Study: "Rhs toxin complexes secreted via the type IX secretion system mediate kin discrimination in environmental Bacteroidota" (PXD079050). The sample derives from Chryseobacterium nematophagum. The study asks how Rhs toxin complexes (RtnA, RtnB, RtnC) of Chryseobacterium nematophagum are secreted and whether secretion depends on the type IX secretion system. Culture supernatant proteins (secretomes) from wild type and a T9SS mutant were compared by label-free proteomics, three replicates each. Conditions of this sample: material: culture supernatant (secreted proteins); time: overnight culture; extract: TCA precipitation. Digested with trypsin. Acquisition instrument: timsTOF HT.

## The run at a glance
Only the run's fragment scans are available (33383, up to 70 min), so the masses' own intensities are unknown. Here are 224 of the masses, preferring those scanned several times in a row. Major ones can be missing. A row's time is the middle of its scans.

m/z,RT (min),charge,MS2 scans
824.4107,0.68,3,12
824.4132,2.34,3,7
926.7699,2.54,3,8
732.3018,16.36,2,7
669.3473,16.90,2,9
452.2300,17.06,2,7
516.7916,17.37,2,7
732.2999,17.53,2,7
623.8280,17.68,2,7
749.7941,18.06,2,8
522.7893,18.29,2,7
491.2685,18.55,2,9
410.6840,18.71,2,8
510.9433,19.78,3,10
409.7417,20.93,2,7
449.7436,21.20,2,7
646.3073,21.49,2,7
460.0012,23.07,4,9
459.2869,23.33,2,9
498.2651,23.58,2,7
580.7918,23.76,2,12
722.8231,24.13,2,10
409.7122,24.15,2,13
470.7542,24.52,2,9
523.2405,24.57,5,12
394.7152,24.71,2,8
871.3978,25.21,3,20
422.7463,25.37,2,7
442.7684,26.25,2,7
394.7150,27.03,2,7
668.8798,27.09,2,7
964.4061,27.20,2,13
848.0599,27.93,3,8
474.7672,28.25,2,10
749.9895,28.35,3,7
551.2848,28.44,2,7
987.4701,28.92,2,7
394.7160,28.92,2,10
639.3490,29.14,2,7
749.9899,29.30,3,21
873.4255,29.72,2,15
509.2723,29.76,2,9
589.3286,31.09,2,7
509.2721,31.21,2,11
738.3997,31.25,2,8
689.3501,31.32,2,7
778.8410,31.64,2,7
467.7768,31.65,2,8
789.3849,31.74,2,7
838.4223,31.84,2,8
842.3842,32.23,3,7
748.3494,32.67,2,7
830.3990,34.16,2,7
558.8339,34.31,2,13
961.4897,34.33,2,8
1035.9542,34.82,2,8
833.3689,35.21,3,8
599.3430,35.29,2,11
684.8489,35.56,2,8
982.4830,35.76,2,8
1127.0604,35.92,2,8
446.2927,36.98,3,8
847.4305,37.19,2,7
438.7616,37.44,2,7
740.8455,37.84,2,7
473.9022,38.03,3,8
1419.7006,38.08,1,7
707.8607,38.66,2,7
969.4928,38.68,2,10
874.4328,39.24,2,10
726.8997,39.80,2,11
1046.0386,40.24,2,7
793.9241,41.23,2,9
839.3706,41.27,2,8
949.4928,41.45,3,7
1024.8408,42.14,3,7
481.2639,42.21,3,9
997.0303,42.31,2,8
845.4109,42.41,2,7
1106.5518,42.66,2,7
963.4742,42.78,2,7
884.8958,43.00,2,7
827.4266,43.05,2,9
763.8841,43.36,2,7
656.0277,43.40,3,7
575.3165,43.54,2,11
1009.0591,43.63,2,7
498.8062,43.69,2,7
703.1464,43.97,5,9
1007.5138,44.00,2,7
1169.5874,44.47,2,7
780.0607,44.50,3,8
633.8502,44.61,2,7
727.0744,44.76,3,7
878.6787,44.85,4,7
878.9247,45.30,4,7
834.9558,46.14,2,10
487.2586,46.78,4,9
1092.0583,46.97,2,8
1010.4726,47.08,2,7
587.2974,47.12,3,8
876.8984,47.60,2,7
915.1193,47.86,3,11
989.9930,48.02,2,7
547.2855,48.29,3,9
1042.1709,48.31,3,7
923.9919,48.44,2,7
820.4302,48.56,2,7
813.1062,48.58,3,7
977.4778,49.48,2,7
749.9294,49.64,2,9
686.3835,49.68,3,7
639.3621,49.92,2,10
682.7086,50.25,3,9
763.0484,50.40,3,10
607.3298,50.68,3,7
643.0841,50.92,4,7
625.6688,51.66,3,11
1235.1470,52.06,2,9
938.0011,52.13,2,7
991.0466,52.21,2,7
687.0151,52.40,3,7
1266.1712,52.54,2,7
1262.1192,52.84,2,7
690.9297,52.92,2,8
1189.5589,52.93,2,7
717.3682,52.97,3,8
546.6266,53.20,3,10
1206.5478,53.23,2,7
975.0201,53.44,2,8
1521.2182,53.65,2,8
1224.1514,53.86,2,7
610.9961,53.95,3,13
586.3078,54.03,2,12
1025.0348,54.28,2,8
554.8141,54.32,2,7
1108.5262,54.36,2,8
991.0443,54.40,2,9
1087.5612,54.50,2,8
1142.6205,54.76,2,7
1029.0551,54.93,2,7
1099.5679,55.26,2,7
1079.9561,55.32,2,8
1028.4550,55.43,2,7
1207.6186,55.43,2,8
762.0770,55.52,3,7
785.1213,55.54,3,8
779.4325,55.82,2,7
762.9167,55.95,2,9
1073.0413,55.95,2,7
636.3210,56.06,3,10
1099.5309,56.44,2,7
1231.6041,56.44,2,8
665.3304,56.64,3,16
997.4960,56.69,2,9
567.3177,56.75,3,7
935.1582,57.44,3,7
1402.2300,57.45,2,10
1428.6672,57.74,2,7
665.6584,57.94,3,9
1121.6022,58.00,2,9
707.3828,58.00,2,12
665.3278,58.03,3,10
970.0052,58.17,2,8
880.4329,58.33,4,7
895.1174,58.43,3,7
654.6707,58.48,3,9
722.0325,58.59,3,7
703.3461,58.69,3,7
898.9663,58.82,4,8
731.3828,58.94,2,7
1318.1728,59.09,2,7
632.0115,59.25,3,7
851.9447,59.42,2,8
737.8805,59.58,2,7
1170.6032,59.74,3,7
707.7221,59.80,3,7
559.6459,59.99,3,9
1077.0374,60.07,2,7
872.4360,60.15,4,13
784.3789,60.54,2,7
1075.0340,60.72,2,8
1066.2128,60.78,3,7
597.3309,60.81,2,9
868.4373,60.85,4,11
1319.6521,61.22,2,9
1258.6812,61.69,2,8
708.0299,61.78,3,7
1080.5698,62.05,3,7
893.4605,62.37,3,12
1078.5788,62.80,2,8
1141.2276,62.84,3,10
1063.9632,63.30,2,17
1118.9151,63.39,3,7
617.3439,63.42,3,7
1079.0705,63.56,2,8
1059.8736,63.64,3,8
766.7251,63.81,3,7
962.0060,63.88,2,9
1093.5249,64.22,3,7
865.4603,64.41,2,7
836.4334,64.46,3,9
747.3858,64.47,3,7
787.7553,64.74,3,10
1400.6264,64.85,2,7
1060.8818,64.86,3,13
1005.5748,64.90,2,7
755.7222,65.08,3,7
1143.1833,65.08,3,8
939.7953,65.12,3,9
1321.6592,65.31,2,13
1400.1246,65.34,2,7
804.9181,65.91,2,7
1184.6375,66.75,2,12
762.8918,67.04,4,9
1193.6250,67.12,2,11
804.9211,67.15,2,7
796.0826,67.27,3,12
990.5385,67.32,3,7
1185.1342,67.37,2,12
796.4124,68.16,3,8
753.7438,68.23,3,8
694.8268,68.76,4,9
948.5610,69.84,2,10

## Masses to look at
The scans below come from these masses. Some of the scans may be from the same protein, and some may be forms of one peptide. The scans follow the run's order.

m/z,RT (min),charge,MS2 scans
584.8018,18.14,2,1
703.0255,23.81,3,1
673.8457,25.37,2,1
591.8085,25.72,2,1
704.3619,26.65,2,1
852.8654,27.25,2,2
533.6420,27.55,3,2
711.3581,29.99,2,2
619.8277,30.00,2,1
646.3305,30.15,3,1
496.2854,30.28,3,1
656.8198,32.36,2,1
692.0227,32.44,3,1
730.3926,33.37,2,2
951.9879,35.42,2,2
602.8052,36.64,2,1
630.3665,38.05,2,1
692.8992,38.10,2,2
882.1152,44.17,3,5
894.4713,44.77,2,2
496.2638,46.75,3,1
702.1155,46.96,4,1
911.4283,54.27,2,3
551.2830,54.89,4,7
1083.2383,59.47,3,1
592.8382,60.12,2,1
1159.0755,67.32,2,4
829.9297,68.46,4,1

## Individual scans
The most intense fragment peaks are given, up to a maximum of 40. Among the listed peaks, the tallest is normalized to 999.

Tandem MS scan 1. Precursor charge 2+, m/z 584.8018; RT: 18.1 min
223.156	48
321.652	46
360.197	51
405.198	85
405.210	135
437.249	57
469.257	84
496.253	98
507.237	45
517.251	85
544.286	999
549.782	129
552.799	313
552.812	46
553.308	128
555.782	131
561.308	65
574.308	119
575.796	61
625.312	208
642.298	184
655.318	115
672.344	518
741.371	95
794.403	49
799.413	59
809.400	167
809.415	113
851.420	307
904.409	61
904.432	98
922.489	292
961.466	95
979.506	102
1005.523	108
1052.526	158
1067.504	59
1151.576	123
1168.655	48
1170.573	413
Matches:
1) VM[Oxidation]IHQPSGGAR (almost certain, 99%)
Source protein: ATP-dependent Clp protease proteolytic subunit (clpP, A0A3M7L7G1)
Annotation:
ion	m/z
b3+	360.197
y8++	405.210
y6+	544.286
parent-CH4SO++	552.799
parent-H2O++	575.796
b5+	625.312
y7-NH3+	655.318
y7+	672.344
b7+	809.400
y9+	922.489
y10-CH4SO+	1005.523

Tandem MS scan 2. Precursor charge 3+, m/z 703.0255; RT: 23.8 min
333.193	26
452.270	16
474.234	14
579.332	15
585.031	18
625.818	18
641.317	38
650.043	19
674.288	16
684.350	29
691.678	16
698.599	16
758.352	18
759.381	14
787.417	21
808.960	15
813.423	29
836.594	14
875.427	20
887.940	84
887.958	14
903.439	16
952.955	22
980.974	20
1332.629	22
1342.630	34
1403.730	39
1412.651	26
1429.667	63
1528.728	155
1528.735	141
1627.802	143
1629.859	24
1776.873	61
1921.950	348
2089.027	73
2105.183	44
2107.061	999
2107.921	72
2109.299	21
Matches:
1) GKFFVVSSHREENINSEK (almost certain, 99%)
Source protein: UDP-N-acetylglucosamine 2-epimerase (Non-hydrolyzing) (D1632_06620, A0A3M7LCR1)
Annotation:
ion	m/z
b3+	333.193
b5+	579.332
y16+++	641.317
b13++	759.381
y15++	887.940
y16-NH3++	952.955
b17++	980.974
y11+	1342.630
b12+	1403.730
y12-NH3+	1412.651
y12+	1429.667
y13+	1528.735
y14+	1627.802
y16+	1921.950
parent+	2107.061

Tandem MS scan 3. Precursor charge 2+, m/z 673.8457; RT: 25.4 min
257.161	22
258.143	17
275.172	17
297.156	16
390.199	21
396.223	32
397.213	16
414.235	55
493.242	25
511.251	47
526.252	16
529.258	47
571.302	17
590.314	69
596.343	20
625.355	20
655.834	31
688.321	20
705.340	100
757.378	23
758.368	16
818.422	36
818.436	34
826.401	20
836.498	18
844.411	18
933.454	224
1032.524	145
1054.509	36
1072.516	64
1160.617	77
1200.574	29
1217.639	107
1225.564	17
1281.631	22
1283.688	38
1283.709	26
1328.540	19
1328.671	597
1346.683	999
Matches:
1) EGKVDIDSIDQK (almost certain, 99%)
Source protein: Isoprenyl transferase (uppS, A0A3M7LCS8)
Annotation:
ion	m/z
y2-H2O+	257.161
y2-NH3+	258.143
y2+	275.172
b3-H2O+	297.156
y3+	390.199
b4-H2O+	396.223
b4-NH3+	397.213
b4+	414.235
b5-H2O+	511.251
b5+	529.258
y5+	590.314
y6-NH3+	688.321
y6+	705.340
b7+	757.378
y7+	818.422
b8-H2O+	826.401
b8+	844.411
y8+	933.454
y9+	1032.524
b10-H2O+	1054.509
b10+	1072.516
y10+	1160.617
b11+	1200.574
y11+	1217.639
parent+	1346.683

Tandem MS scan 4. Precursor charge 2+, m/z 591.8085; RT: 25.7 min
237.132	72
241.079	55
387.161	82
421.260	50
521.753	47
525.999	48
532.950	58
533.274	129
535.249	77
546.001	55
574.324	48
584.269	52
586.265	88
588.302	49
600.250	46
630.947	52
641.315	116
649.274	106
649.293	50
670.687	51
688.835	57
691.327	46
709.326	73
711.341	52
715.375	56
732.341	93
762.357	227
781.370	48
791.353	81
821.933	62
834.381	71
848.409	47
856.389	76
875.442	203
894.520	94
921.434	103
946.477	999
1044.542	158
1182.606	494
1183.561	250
Matches:
1) HVAIIMDGNGR (highly likely, 90%)
Source protein: Isoprenyl transferase (uppS, A0A3M7LCS8)
Annotation:
ion	m/z
b2+	237.132
b4+	421.260
y6+	649.274
y7+	762.357
y8+	875.442
y9+	946.477
parent+	1182.606

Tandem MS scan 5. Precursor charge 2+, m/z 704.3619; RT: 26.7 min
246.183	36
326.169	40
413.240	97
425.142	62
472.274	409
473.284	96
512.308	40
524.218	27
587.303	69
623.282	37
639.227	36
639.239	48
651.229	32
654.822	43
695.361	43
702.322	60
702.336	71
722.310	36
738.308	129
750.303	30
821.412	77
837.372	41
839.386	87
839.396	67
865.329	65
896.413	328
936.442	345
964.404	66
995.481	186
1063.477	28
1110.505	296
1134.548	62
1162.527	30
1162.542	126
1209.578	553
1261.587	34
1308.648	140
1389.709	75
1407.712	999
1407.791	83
Matches:
1) VVVDMQMDSKGAK (more likely than not, 65%)
2) none of these (less likely, 35%)
Source protein: Multifunctional fusion protein (secD, A0A3M7TGW5), if the peptide is right
Annotation:
ion	m/z
b4+	413.240
y5-NH3+	473.284
y12++	654.822
parent-H2O++	695.361
y9+	995.481
y10+	1110.505
y11+	1209.578
b12+	1261.587
y12+	1308.648
parent+	1407.712

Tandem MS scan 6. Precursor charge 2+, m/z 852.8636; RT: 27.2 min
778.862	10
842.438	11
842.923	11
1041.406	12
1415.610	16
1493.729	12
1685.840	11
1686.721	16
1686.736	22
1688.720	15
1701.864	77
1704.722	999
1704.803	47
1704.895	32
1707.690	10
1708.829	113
Matches:
1) SSDRDYWMTSEEAK (about even, 60%)
2) none of these (about even, 40%)
Source protein: ATP-dependent Clp protease proteolytic subunit (clpP, A0A3M7L7G1), if the peptide is right
Annotation:
ion	m/z
b8+	1041.406
y11+	1415.610
parent+	1704.722

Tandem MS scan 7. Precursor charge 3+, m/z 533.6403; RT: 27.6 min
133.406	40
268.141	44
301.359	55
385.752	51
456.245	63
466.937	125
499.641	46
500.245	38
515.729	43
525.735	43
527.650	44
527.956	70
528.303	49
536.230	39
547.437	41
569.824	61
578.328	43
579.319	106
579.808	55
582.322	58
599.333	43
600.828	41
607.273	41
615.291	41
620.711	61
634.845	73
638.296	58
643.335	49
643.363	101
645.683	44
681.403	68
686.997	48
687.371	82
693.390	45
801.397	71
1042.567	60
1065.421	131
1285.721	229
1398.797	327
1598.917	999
Matches:
1) SLIKDKINSENLPK (highly likely, 90%)
Source protein: Isoprenyl transferase (uppS, A0A3M7LCS8)
Annotation:
ion	m/z
y12+++	466.937
parent-H2O+++	527.650
y10++	579.319
y5-H2O+	582.322
y11-NH3++	634.845
y11++	643.363
y6+	687.371
y11+	1285.721
y12+	1398.797
parent+	1598.917

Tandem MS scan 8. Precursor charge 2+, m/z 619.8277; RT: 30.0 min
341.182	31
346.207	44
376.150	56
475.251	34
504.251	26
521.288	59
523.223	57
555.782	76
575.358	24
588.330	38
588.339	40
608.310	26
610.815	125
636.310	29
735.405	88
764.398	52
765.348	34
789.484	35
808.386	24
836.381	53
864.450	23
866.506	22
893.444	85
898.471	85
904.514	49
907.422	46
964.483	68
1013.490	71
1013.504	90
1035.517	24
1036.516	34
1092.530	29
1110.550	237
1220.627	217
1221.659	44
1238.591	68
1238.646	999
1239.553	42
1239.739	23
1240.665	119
Matches:
1) KPDYFLEAAGK (almost certain, 99%)
Source protein: UDP-N-acetylglucosamine 2-epimerase (Non-hydrolyzing) (D1632_06620, A0A3M7LCR1)
Annotation:
ion	m/z
b3+	341.182
y4+	346.207
internal PDY	376.150
y5+	475.251
b4+	504.251
internal PDYF	523.223
y10++	555.782
y6+	588.339
parent-H2O++	610.815
y7+	735.405
b6+	764.398
internal PDYFLE	765.348
b7+	893.444
y8+	898.471
b8+	964.483
y9+	1013.490
b9+	1035.517
b10+	1092.530
y10+	1110.550
parent+	1238.646

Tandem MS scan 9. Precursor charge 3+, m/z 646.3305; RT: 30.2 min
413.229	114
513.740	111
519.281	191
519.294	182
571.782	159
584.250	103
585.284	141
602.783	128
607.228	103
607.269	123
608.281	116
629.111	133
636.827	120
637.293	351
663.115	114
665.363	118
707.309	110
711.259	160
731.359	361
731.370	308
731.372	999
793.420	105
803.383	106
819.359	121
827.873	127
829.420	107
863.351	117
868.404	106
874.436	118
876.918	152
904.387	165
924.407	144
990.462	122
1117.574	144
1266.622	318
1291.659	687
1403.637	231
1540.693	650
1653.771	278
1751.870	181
Matches:
1) AIVLHSYYC[Carbamidomethyl]VPDKESR (highly likely, 90%)
Source protein: Peptidase (D1632_10165, A0A3M7LB30)
Annotation:
ion	m/z
y4+	519.294
y6+	731.370
b14-H2O++	829.420
y14-NH3++	868.404
y14++	876.918
y8+	990.462
y11+	1403.637
y12+	1540.693
y13+	1653.771

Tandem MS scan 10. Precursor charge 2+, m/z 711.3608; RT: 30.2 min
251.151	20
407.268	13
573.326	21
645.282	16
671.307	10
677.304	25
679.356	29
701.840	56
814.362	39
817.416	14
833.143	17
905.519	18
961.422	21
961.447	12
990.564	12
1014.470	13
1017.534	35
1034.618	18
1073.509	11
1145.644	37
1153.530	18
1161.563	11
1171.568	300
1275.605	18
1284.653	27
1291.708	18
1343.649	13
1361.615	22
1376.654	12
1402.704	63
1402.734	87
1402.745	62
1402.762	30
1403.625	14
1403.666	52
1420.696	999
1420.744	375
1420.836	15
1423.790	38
Matches:
1) HIPIFHMEAGNR (highly likely, 90%)
Source protein: UDP-N-acetylglucosamine 2-epimerase (Non-hydrolyzing) (D1632_06620, A0A3M7LCR1)
Annotation:
ion	m/z
b2+	251.151
y6+	677.304
y7+	814.362
y8+	961.422
y10+	1171.568
y11+	1284.653

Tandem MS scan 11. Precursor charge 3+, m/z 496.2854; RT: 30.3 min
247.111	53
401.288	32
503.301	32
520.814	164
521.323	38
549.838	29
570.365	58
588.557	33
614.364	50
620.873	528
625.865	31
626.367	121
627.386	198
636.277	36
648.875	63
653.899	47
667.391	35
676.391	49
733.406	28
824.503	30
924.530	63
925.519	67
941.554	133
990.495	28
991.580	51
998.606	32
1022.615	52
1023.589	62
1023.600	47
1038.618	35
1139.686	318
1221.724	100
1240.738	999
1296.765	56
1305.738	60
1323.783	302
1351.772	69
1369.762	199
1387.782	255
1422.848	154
Matches:
1) VM[Oxidation]TVVGTRPEIIR (almost certain, 99%)
Source protein: UDP-N-acetylglucosamine 2-epimerase (Non-hydrolyzing) (D1632_06620, A0A3M7LCR1)
Annotation:
ion	m/z
b2+	247.111
y3+	401.288
y9++	520.814
y11++	620.873
y5+	627.386
y8-NH3+	924.530
y8+	941.554
y9-H2O+	1022.615
y9-NH3+	1023.600
y10+	1139.686
y11+	1240.738
y12-CH4SO+	1323.783
y12-H2O+	1369.762
y12+	1387.782

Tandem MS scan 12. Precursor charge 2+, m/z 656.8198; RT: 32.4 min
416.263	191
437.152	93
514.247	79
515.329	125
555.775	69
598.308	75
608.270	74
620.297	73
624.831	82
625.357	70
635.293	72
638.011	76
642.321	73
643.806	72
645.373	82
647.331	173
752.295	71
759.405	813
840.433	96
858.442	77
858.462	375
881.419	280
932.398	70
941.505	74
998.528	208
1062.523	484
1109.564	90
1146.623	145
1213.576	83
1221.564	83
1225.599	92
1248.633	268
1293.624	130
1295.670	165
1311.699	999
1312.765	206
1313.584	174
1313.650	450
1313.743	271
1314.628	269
Matches:
1) SYGM[Oxidation]VDEVLQR (almost certain, 99%)
Source protein: ATP-dependent Clp protease proteolytic subunit (clpP, A0A3M7L7G1)
Annotation:
ion	m/z
y3+	416.263
b4-H2O+	437.152
y4+	515.329
y6+	759.405
y7+	858.462
y8-CH4SO+	941.505
y9-CH4SO+	998.528
y9+	1062.523
y10+	1225.599

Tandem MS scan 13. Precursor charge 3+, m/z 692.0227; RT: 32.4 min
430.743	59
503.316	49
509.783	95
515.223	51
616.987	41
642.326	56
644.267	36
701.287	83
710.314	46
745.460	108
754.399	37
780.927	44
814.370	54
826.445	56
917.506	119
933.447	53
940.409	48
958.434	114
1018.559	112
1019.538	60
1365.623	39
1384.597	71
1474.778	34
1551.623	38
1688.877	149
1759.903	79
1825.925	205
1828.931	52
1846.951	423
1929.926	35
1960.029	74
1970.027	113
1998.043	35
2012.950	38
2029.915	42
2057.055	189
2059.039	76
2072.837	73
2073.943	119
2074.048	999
Matches:
1) NISADVKEGKVDIDSIDQK (highly likely, 90%)
Source protein: Isoprenyl transferase (uppS, A0A3M7LCS8)
Annotation:
ion	m/z
y8+	933.447
y13+	1474.778
y15+	1688.877
y16+	1759.903
y17-H2O+	1828.931
y17+	1846.951
y18+	1960.029

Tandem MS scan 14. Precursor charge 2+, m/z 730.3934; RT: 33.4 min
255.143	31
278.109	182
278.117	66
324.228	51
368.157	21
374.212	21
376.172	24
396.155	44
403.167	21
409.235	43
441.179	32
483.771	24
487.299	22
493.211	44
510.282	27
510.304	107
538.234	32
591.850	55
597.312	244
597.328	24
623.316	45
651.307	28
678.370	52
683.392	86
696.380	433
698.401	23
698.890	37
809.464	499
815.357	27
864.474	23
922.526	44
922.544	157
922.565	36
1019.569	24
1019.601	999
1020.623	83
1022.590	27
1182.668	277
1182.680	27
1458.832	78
Matches:
1) YNYPIIVSTHPR (almost certain, 99%)
Source protein: UDP-N-acetylglucosamine 2-epimerase (Non-hydrolyzing) (D1632_06620, A0A3M7LCR1)
Annotation:
ion	m/z
y2-NH3+	255.143
b2+	278.117
internal PII	324.228
internal YPI	374.212
y3+	409.235
b3+	441.179
y4+	510.282
y9++	510.304
b4+	538.234
y5+	597.312
b5+	651.307
y6-H2O+	678.370
y6+	696.380
y7+	809.464
y8+	922.544
y9+	1019.601
y10+	1182.668

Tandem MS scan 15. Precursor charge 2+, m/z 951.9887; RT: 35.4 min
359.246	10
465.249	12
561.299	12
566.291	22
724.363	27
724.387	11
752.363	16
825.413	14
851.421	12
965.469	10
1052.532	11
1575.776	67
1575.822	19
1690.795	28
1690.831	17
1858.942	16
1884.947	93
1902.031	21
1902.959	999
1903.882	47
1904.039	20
Matches:
1) IVDHTADVNLTYSDIAR (almost certain, 99%)
Source protein: UDP-N-acetylglucosamine 2-epimerase (Non-hydrolyzing) (D1632_06620, A0A3M7LCR1)
Annotation:
ion	m/z
y3+	359.246
b4+	465.249
y5+	561.299
b5+	566.291
y6+	724.363
b7+	752.363
y7+	825.413
b8+	851.421
b9+	965.469
y9+	1052.532
y14+	1575.776
y15+	1690.795
parent+	1902.959

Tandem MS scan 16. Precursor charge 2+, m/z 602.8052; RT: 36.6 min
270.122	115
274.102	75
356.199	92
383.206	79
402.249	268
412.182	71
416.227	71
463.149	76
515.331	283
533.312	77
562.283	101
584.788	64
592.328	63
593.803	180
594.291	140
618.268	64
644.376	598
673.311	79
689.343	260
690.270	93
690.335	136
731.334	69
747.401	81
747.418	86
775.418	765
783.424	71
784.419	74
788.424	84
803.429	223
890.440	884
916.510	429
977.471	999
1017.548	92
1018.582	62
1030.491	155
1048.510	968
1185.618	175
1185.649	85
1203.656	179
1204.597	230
Matches:
1) GVASDMEINLR (almost certain, 99%)
Source protein: ATP-dependent Clp protease proteolytic subunit (clpP, A0A3M7L7G1)
Annotation:
ion	m/z
internal ASD	274.102
y3+	402.249
b5-H2O+	412.182
internal SDME	463.149
y4+	515.331
parent-H2O++	593.803
parent-NH3++	594.291
y5+	644.376
b7+	690.270
y6+	775.418
y7+	890.440
y8+	977.471
b10+	1030.491
y9+	1048.510
parent+	1204.597

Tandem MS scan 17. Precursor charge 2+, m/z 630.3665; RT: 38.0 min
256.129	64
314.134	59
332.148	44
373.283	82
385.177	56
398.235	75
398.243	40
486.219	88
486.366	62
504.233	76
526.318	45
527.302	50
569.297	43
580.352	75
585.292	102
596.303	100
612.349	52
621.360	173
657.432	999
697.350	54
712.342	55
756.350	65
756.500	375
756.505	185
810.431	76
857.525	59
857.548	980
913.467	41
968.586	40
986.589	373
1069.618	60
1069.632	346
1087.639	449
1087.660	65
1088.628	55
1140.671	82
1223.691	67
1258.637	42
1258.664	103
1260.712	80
Matches:
1) TATETVGNILIK (almost certain, 99%)
Source protein: UDP-N-acetylglucosamine 2-epimerase (Non-hydrolyzing) (D1632_06620, A0A3M7LCR1)
Annotation:
ion	m/z
b3-H2O+	256.129
internal TET-H2O	314.134
internal TET	332.148
y3+	373.283
b4-H2O+	385.177
internal GNIL	398.243
b5-H2O+	486.219
y4+	486.366
b5+	504.233
b6-H2O+	585.292
parent-H2O++	621.360
y6+	657.432
b8-H2O+	756.350
y7+	756.500
y8+	857.548
y9-H2O+	968.586
y9+	986.589
y10-H2O+	1069.632
y10+	1087.639
y11-H2O+	1140.671

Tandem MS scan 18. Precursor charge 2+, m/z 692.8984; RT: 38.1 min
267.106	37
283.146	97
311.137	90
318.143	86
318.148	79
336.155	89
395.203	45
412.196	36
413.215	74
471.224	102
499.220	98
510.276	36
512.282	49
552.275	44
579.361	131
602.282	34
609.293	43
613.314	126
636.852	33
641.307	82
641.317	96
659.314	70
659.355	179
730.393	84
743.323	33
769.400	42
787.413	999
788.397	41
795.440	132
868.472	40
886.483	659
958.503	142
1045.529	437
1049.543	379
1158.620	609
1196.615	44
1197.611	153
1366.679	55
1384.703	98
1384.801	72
Matches:
1) IIISYTDYIKR (almost certain, 99%)
Source protein: UDP-N-acetylglucosamine 2-epimerase (Non-hydrolyzing) (D1632_06620, A0A3M7LCR1)
Annotation:
ion	m/z
y4+	579.361
y6+	795.440
y7+	958.503
y8+	1045.529
y9+	1158.620
Probable co-eluting peptide: STFYVGAFVEHK (2+, m/z 692.85): b3+ 336.155, y3+ 413.215, b4+ 499.220, y4+ 512.282, y5+ 659.355, y6+ 730.393, y7+ 787.413, y8+ 886.483, y9+ 1049.543, y10+ 1196.615

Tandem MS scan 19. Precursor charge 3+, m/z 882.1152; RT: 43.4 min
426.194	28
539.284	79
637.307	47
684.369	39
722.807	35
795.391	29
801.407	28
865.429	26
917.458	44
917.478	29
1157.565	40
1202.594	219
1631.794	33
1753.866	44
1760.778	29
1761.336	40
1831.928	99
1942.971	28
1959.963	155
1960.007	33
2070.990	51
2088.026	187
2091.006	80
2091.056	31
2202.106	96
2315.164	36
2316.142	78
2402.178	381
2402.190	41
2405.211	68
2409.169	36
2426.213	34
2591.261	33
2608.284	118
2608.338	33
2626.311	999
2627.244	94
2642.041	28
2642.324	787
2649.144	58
Matches: no confident match
Several fragments fit a peptide of similar m/z: QISNLQQSISDAEQRGENALKDAK (3+, m/z 881.78): b6+ 684.369, y15+ 1631.794, y18+ 1959.963, y19+ 2088.026, y21+ 2315.164, y22+ 2402.190

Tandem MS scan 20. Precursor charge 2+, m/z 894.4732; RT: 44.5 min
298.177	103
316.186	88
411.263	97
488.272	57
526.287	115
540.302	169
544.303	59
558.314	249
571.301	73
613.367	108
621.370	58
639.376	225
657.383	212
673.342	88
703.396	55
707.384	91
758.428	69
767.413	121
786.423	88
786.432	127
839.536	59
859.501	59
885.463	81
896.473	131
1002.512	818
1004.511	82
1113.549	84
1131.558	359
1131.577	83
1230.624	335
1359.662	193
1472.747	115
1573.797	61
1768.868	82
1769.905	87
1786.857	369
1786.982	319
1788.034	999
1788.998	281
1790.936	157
Matches: unknown

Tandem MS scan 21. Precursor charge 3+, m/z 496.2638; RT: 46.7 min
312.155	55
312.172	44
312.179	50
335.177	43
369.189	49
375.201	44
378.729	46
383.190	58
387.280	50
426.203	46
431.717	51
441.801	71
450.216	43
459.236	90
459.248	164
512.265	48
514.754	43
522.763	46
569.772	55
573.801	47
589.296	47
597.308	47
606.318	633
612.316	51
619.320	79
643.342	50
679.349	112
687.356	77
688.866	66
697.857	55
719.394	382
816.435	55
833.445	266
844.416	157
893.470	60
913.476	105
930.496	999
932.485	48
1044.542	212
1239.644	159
Matches:
1) LDITNPNIFFHR (almost certain, 99%)
Source protein: N-acetyl-alpha-D-glucosaminyl L-malate synthase BshA (bshA, A0A3M7LCE7)
Annotation:
ion	m/z
y2+	312.179
internal NIF	375.201
y3+	459.248
y4-NH3+	589.296
y4+	606.318
y11++	687.356
y5+	719.394
y6+	833.445
y7-NH3+	913.476
y7+	930.496
y8+	1044.542

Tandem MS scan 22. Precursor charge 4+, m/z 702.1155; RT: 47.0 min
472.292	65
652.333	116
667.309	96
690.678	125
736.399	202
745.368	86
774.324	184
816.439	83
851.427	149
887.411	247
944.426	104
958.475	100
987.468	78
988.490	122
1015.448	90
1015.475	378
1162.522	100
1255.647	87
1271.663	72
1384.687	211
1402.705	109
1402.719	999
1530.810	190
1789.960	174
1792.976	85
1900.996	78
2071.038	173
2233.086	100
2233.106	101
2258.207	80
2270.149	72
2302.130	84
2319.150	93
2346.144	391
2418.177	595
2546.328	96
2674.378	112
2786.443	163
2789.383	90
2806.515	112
Matches:
1) MEMRPEIQFLKPLGFHDYNALQK (almost certain, 99%)
Source protein: UDP-N-acetylglucosamine 2-epimerase (Non-hydrolyzing) (D1632_06620, A0A3M7LCR1)
Annotation:
ion	m/z
b16+++	652.333
b17+++	690.678
y6+	736.399
b6+	774.324
y7+	851.427
b7+	887.411
a8+	987.468
y8+	988.490
b8+	1015.475
b9+	1162.522
y12-H2O+	1384.687
y12+	1402.705
y13+	1530.810
y16-H2O+	1900.996
b18+	2233.086
y19+	2258.207
b20+	2418.177
y22+	2674.378

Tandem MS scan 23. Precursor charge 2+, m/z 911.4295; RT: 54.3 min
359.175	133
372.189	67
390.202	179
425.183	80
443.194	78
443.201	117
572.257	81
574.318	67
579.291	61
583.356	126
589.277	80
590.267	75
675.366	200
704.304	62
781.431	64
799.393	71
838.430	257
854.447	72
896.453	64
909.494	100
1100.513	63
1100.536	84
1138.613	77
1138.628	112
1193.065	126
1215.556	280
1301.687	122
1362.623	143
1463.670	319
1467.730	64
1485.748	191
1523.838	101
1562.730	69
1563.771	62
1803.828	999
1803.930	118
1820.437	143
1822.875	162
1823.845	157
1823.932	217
Matches:
1) QMVTFDDFYTAIENK (almost certain, 99%)
Source protein: Acyl carrier protein (D1631_04610, A0A3M7TKD2)
Annotation:
ion	m/z
b3+	359.175
y3-H2O+	372.189
y3+	390.202
b4-NH3+	443.194
y5+	574.318
b5-H2O+	589.277
b5-NH3+	590.267
y6+	675.366
b6-H2O+	704.304
y7+	838.430
y9+	1100.536
y10+	1215.556
y11+	1362.623
y12+	1463.670
y13+	1562.730

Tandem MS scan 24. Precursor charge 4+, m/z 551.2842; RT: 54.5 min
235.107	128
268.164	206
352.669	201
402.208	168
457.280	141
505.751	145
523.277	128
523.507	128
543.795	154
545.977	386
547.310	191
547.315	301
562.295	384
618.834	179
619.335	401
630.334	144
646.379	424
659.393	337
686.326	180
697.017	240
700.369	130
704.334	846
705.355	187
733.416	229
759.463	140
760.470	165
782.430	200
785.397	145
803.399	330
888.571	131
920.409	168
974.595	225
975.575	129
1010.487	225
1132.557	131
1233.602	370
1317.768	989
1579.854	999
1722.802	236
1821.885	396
Matches: not identified

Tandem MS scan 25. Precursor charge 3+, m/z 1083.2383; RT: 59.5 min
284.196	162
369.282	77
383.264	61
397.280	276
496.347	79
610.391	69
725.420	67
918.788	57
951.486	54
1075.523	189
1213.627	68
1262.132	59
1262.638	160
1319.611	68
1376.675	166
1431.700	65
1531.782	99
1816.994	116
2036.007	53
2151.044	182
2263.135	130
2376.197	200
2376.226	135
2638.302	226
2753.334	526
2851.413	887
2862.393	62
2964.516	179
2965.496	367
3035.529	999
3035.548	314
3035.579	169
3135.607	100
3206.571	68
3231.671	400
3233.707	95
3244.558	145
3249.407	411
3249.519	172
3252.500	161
Matches:
1) IVAIVNDFLINEFEVDRDEISNEANLKK (highly likely, 90%)
Source protein: Acyl carrier protein (D1631_04610, A0A3M7TKD2)
Annotation:
ion	m/z
b3+	284.196
internal VAIV	383.264
b4+	397.280
b5+	496.347
b6+	610.391
b7+	725.420
y18++	1075.523
y21++	1262.132
y21++ iso1	1262.638
y23++	1376.675
y13+	1531.782
y17+	2036.007
y19+	2263.135
y20+	2376.197
y22+	2638.302
y24+	2851.413
y25+	2964.516
y25+ iso1	2965.496
y26+	3035.529

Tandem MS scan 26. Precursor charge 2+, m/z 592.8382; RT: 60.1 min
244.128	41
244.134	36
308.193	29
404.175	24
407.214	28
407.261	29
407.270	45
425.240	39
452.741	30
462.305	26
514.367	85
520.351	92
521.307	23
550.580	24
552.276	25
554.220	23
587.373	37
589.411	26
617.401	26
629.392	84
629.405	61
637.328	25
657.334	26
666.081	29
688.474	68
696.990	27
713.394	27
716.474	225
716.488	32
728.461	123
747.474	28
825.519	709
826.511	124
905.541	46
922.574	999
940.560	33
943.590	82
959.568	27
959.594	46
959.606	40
Matches:
1) DFPPVDLLIR (almost certain, 99%)
Source protein: Isoprenyl transferase (uppS, A0A3M7LCS8)
Annotation:
ion	m/z
y4+	514.367
y5+	629.392
y6+	728.461
y7+	825.519
y8-NH3+	905.541
y8+	922.574

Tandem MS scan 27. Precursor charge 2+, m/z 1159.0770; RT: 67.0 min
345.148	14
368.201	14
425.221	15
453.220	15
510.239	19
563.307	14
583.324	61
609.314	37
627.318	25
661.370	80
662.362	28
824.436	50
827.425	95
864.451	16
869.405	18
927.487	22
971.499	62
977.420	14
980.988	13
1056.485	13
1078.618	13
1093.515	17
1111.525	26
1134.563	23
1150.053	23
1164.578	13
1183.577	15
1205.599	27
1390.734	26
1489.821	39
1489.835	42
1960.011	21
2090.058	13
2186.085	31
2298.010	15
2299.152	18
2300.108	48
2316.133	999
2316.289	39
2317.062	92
Matches: unidentified
Several fragments fit a peptide of similar m/z: EPMIGVNQELAYFYPELFR (2+, m/z 1158.57): b6+ 627.318, y5+ 661.370, y7+ 971.499, y8+ 1134.563, y9+ 1205.599

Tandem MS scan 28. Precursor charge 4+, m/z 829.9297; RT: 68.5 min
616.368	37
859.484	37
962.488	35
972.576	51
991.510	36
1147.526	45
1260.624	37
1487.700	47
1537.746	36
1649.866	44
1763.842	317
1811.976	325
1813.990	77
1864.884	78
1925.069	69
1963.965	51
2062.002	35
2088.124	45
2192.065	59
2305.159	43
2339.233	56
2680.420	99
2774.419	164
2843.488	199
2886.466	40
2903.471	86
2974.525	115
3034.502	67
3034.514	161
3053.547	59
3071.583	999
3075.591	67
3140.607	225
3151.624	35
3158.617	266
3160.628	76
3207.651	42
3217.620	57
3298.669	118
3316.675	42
Matches:
1) TGSPMYEVLNHYLPEIEASNVLDKLNLEK (highly likely, 90%)
Source protein: UDP-N-acetylglucosamine 2-epimerase (Non-hydrolyzing) (D1632_06620, A0A3M7LCR1)
Annotation:
ion	m/z
y5+	616.368
y7+	859.484
y8+	972.576
b13-H2O+	1487.700
y16+	1811.976
y17+	1925.069
y18+	2088.124
y20+	2339.233
y23+	2680.420
y24+	2843.488
y25+	2974.525
y26-H2O+	3053.547
y26+	3071.583
y27-H2O+	3140.607
y27+	3158.617
parent+	3316.675
Probable co-eluting peptide: AVIMEPIMKLEVVTPEEYMGDIVGDLNRR (4+, m/z 830.18): y13+ 1537.746, y15+ 1763.842, y16+ 1864.884, y17+ 1963.965, y19+ 2192.065, y20+ 2305.159, y24+ 2774.419, y25+ 2903.471, y26+ 3034.514

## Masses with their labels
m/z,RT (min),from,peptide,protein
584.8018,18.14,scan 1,VM[Oxidation]IHQPSGGAR,clpP
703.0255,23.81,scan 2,GKFFVVSSHREENINSEK,UDP-N-acetylglucosamine 2-epimerase (Non-hydrolyzing) (A0A3M7LCR1)
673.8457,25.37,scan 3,EGKVDIDSIDQK,uppS
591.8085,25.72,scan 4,HVAIIMDGNGR,uppS
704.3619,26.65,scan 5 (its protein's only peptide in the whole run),VVVDMQMDSKGAK (uncertain),"secD, if the peptide is right (rests on one peptide)"
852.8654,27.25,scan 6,SSDRDYWMTSEEAK (uncertain),"clpP, if the peptide is right"
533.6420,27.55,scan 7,SLIKDKINSENLPK,uppS
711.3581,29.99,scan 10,HIPIFHMEAGNR,UDP-N-acetylglucosamine 2-epimerase (Non-hydrolyzing) (A0A3M7LCR1)
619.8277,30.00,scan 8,KPDYFLEAAGK,UDP-N-acetylglucosamine 2-epimerase (Non-hydrolyzing) (A0A3M7LCR1)
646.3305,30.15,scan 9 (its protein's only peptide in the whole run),AIVLHSYYC[Carbamidomethyl]VPDKESR,Peptidase (A0A3M7LB30) (rests on one peptide)
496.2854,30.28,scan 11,VM[Oxidation]TVVGTRPEIIR,UDP-N-acetylglucosamine 2-epimerase (Non-hydrolyzing) (A0A3M7LCR1)
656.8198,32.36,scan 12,SYGM[Oxidation]VDEVLQR,clpP
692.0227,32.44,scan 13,NISADVKEGKVDIDSIDQK,uppS
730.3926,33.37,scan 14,YNYPIIVSTHPR,UDP-N-acetylglucosamine 2-epimerase (Non-hydrolyzing) (A0A3M7LCR1)
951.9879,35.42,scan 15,IVDHTADVNLTYSDIAR,UDP-N-acetylglucosamine 2-epimerase (Non-hydrolyzing) (A0A3M7LCR1)
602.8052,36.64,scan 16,GVASDMEINLR,clpP
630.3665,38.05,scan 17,TATETVGNILIK,UDP-N-acetylglucosamine 2-epimerase (Non-hydrolyzing) (A0A3M7LCR1)
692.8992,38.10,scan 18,IIISYTDYIKR,UDP-N-acetylglucosamine 2-epimerase (Non-hydrolyzing) (A0A3M7LCR1)
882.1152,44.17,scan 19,unassigned,-
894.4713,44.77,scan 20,unassigned,-
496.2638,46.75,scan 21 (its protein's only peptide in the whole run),LDITNPNIFFHR,bshA (rests on one peptide)
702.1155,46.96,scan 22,MEMRPEIQFLKPLGFHDYNALQK,UDP-N-acetylglucosamine 2-epimerase (Non-hydrolyzing) (A0A3M7LCR1)
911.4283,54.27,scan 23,QMVTFDDFYTAIENK,Acyl carrier protein (A0A3M7TKD2)
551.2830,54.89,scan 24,unassigned,-
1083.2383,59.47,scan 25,IVAIVNDFLINEFEVDRDEISNEANLKK,Acyl carrier protein (A0A3M7TKD2)
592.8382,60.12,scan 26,DFPPVDLLIR,uppS
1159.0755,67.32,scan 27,unassigned,-
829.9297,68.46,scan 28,TGSPMYEVLNHYLPEIEASNVLDKLNLEK,UDP-N-acetylglucosamine 2-epimerase (Non-hydrolyzing) (A0A3M7LCR1)

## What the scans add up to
- Scans 1, 12 and 16: 3 peptides of ATP-dependent Clp protease proteolytic subunit (clpP, A0A3M7L7G1). These scans cover residues 151-172 and 213-223 of its 228 residues. Scan 6 may belong here too.
- Scans 2, 8, 10, 11, 14, 15, 17, 18, 22 and 28: 10 peptides of UDP-N-acetylglucosamine 2-epimerase (Non-hydrolyzing) (D1632_06620, A0A3M7LCR1). These scans cover residues 6-18, 59-81, 113-124, 138-154, 170-216, 232-243, 253-275 and 362-372 of its 379 residues.
- Scans 3, 4, 7, 13 and 26: 5 peptides of Isoprenyl transferase (uppS, A0A3M7LCS8). These scans cover residues 2-26, 153-171 and 181-190 of its 249 residues.
- Scans 23 and 25: 2 peptides of Acyl carrier protein (D1631_04610, A0A3M7TKD2). These scans cover residues 6-33 and 64-78 of its 84 residues.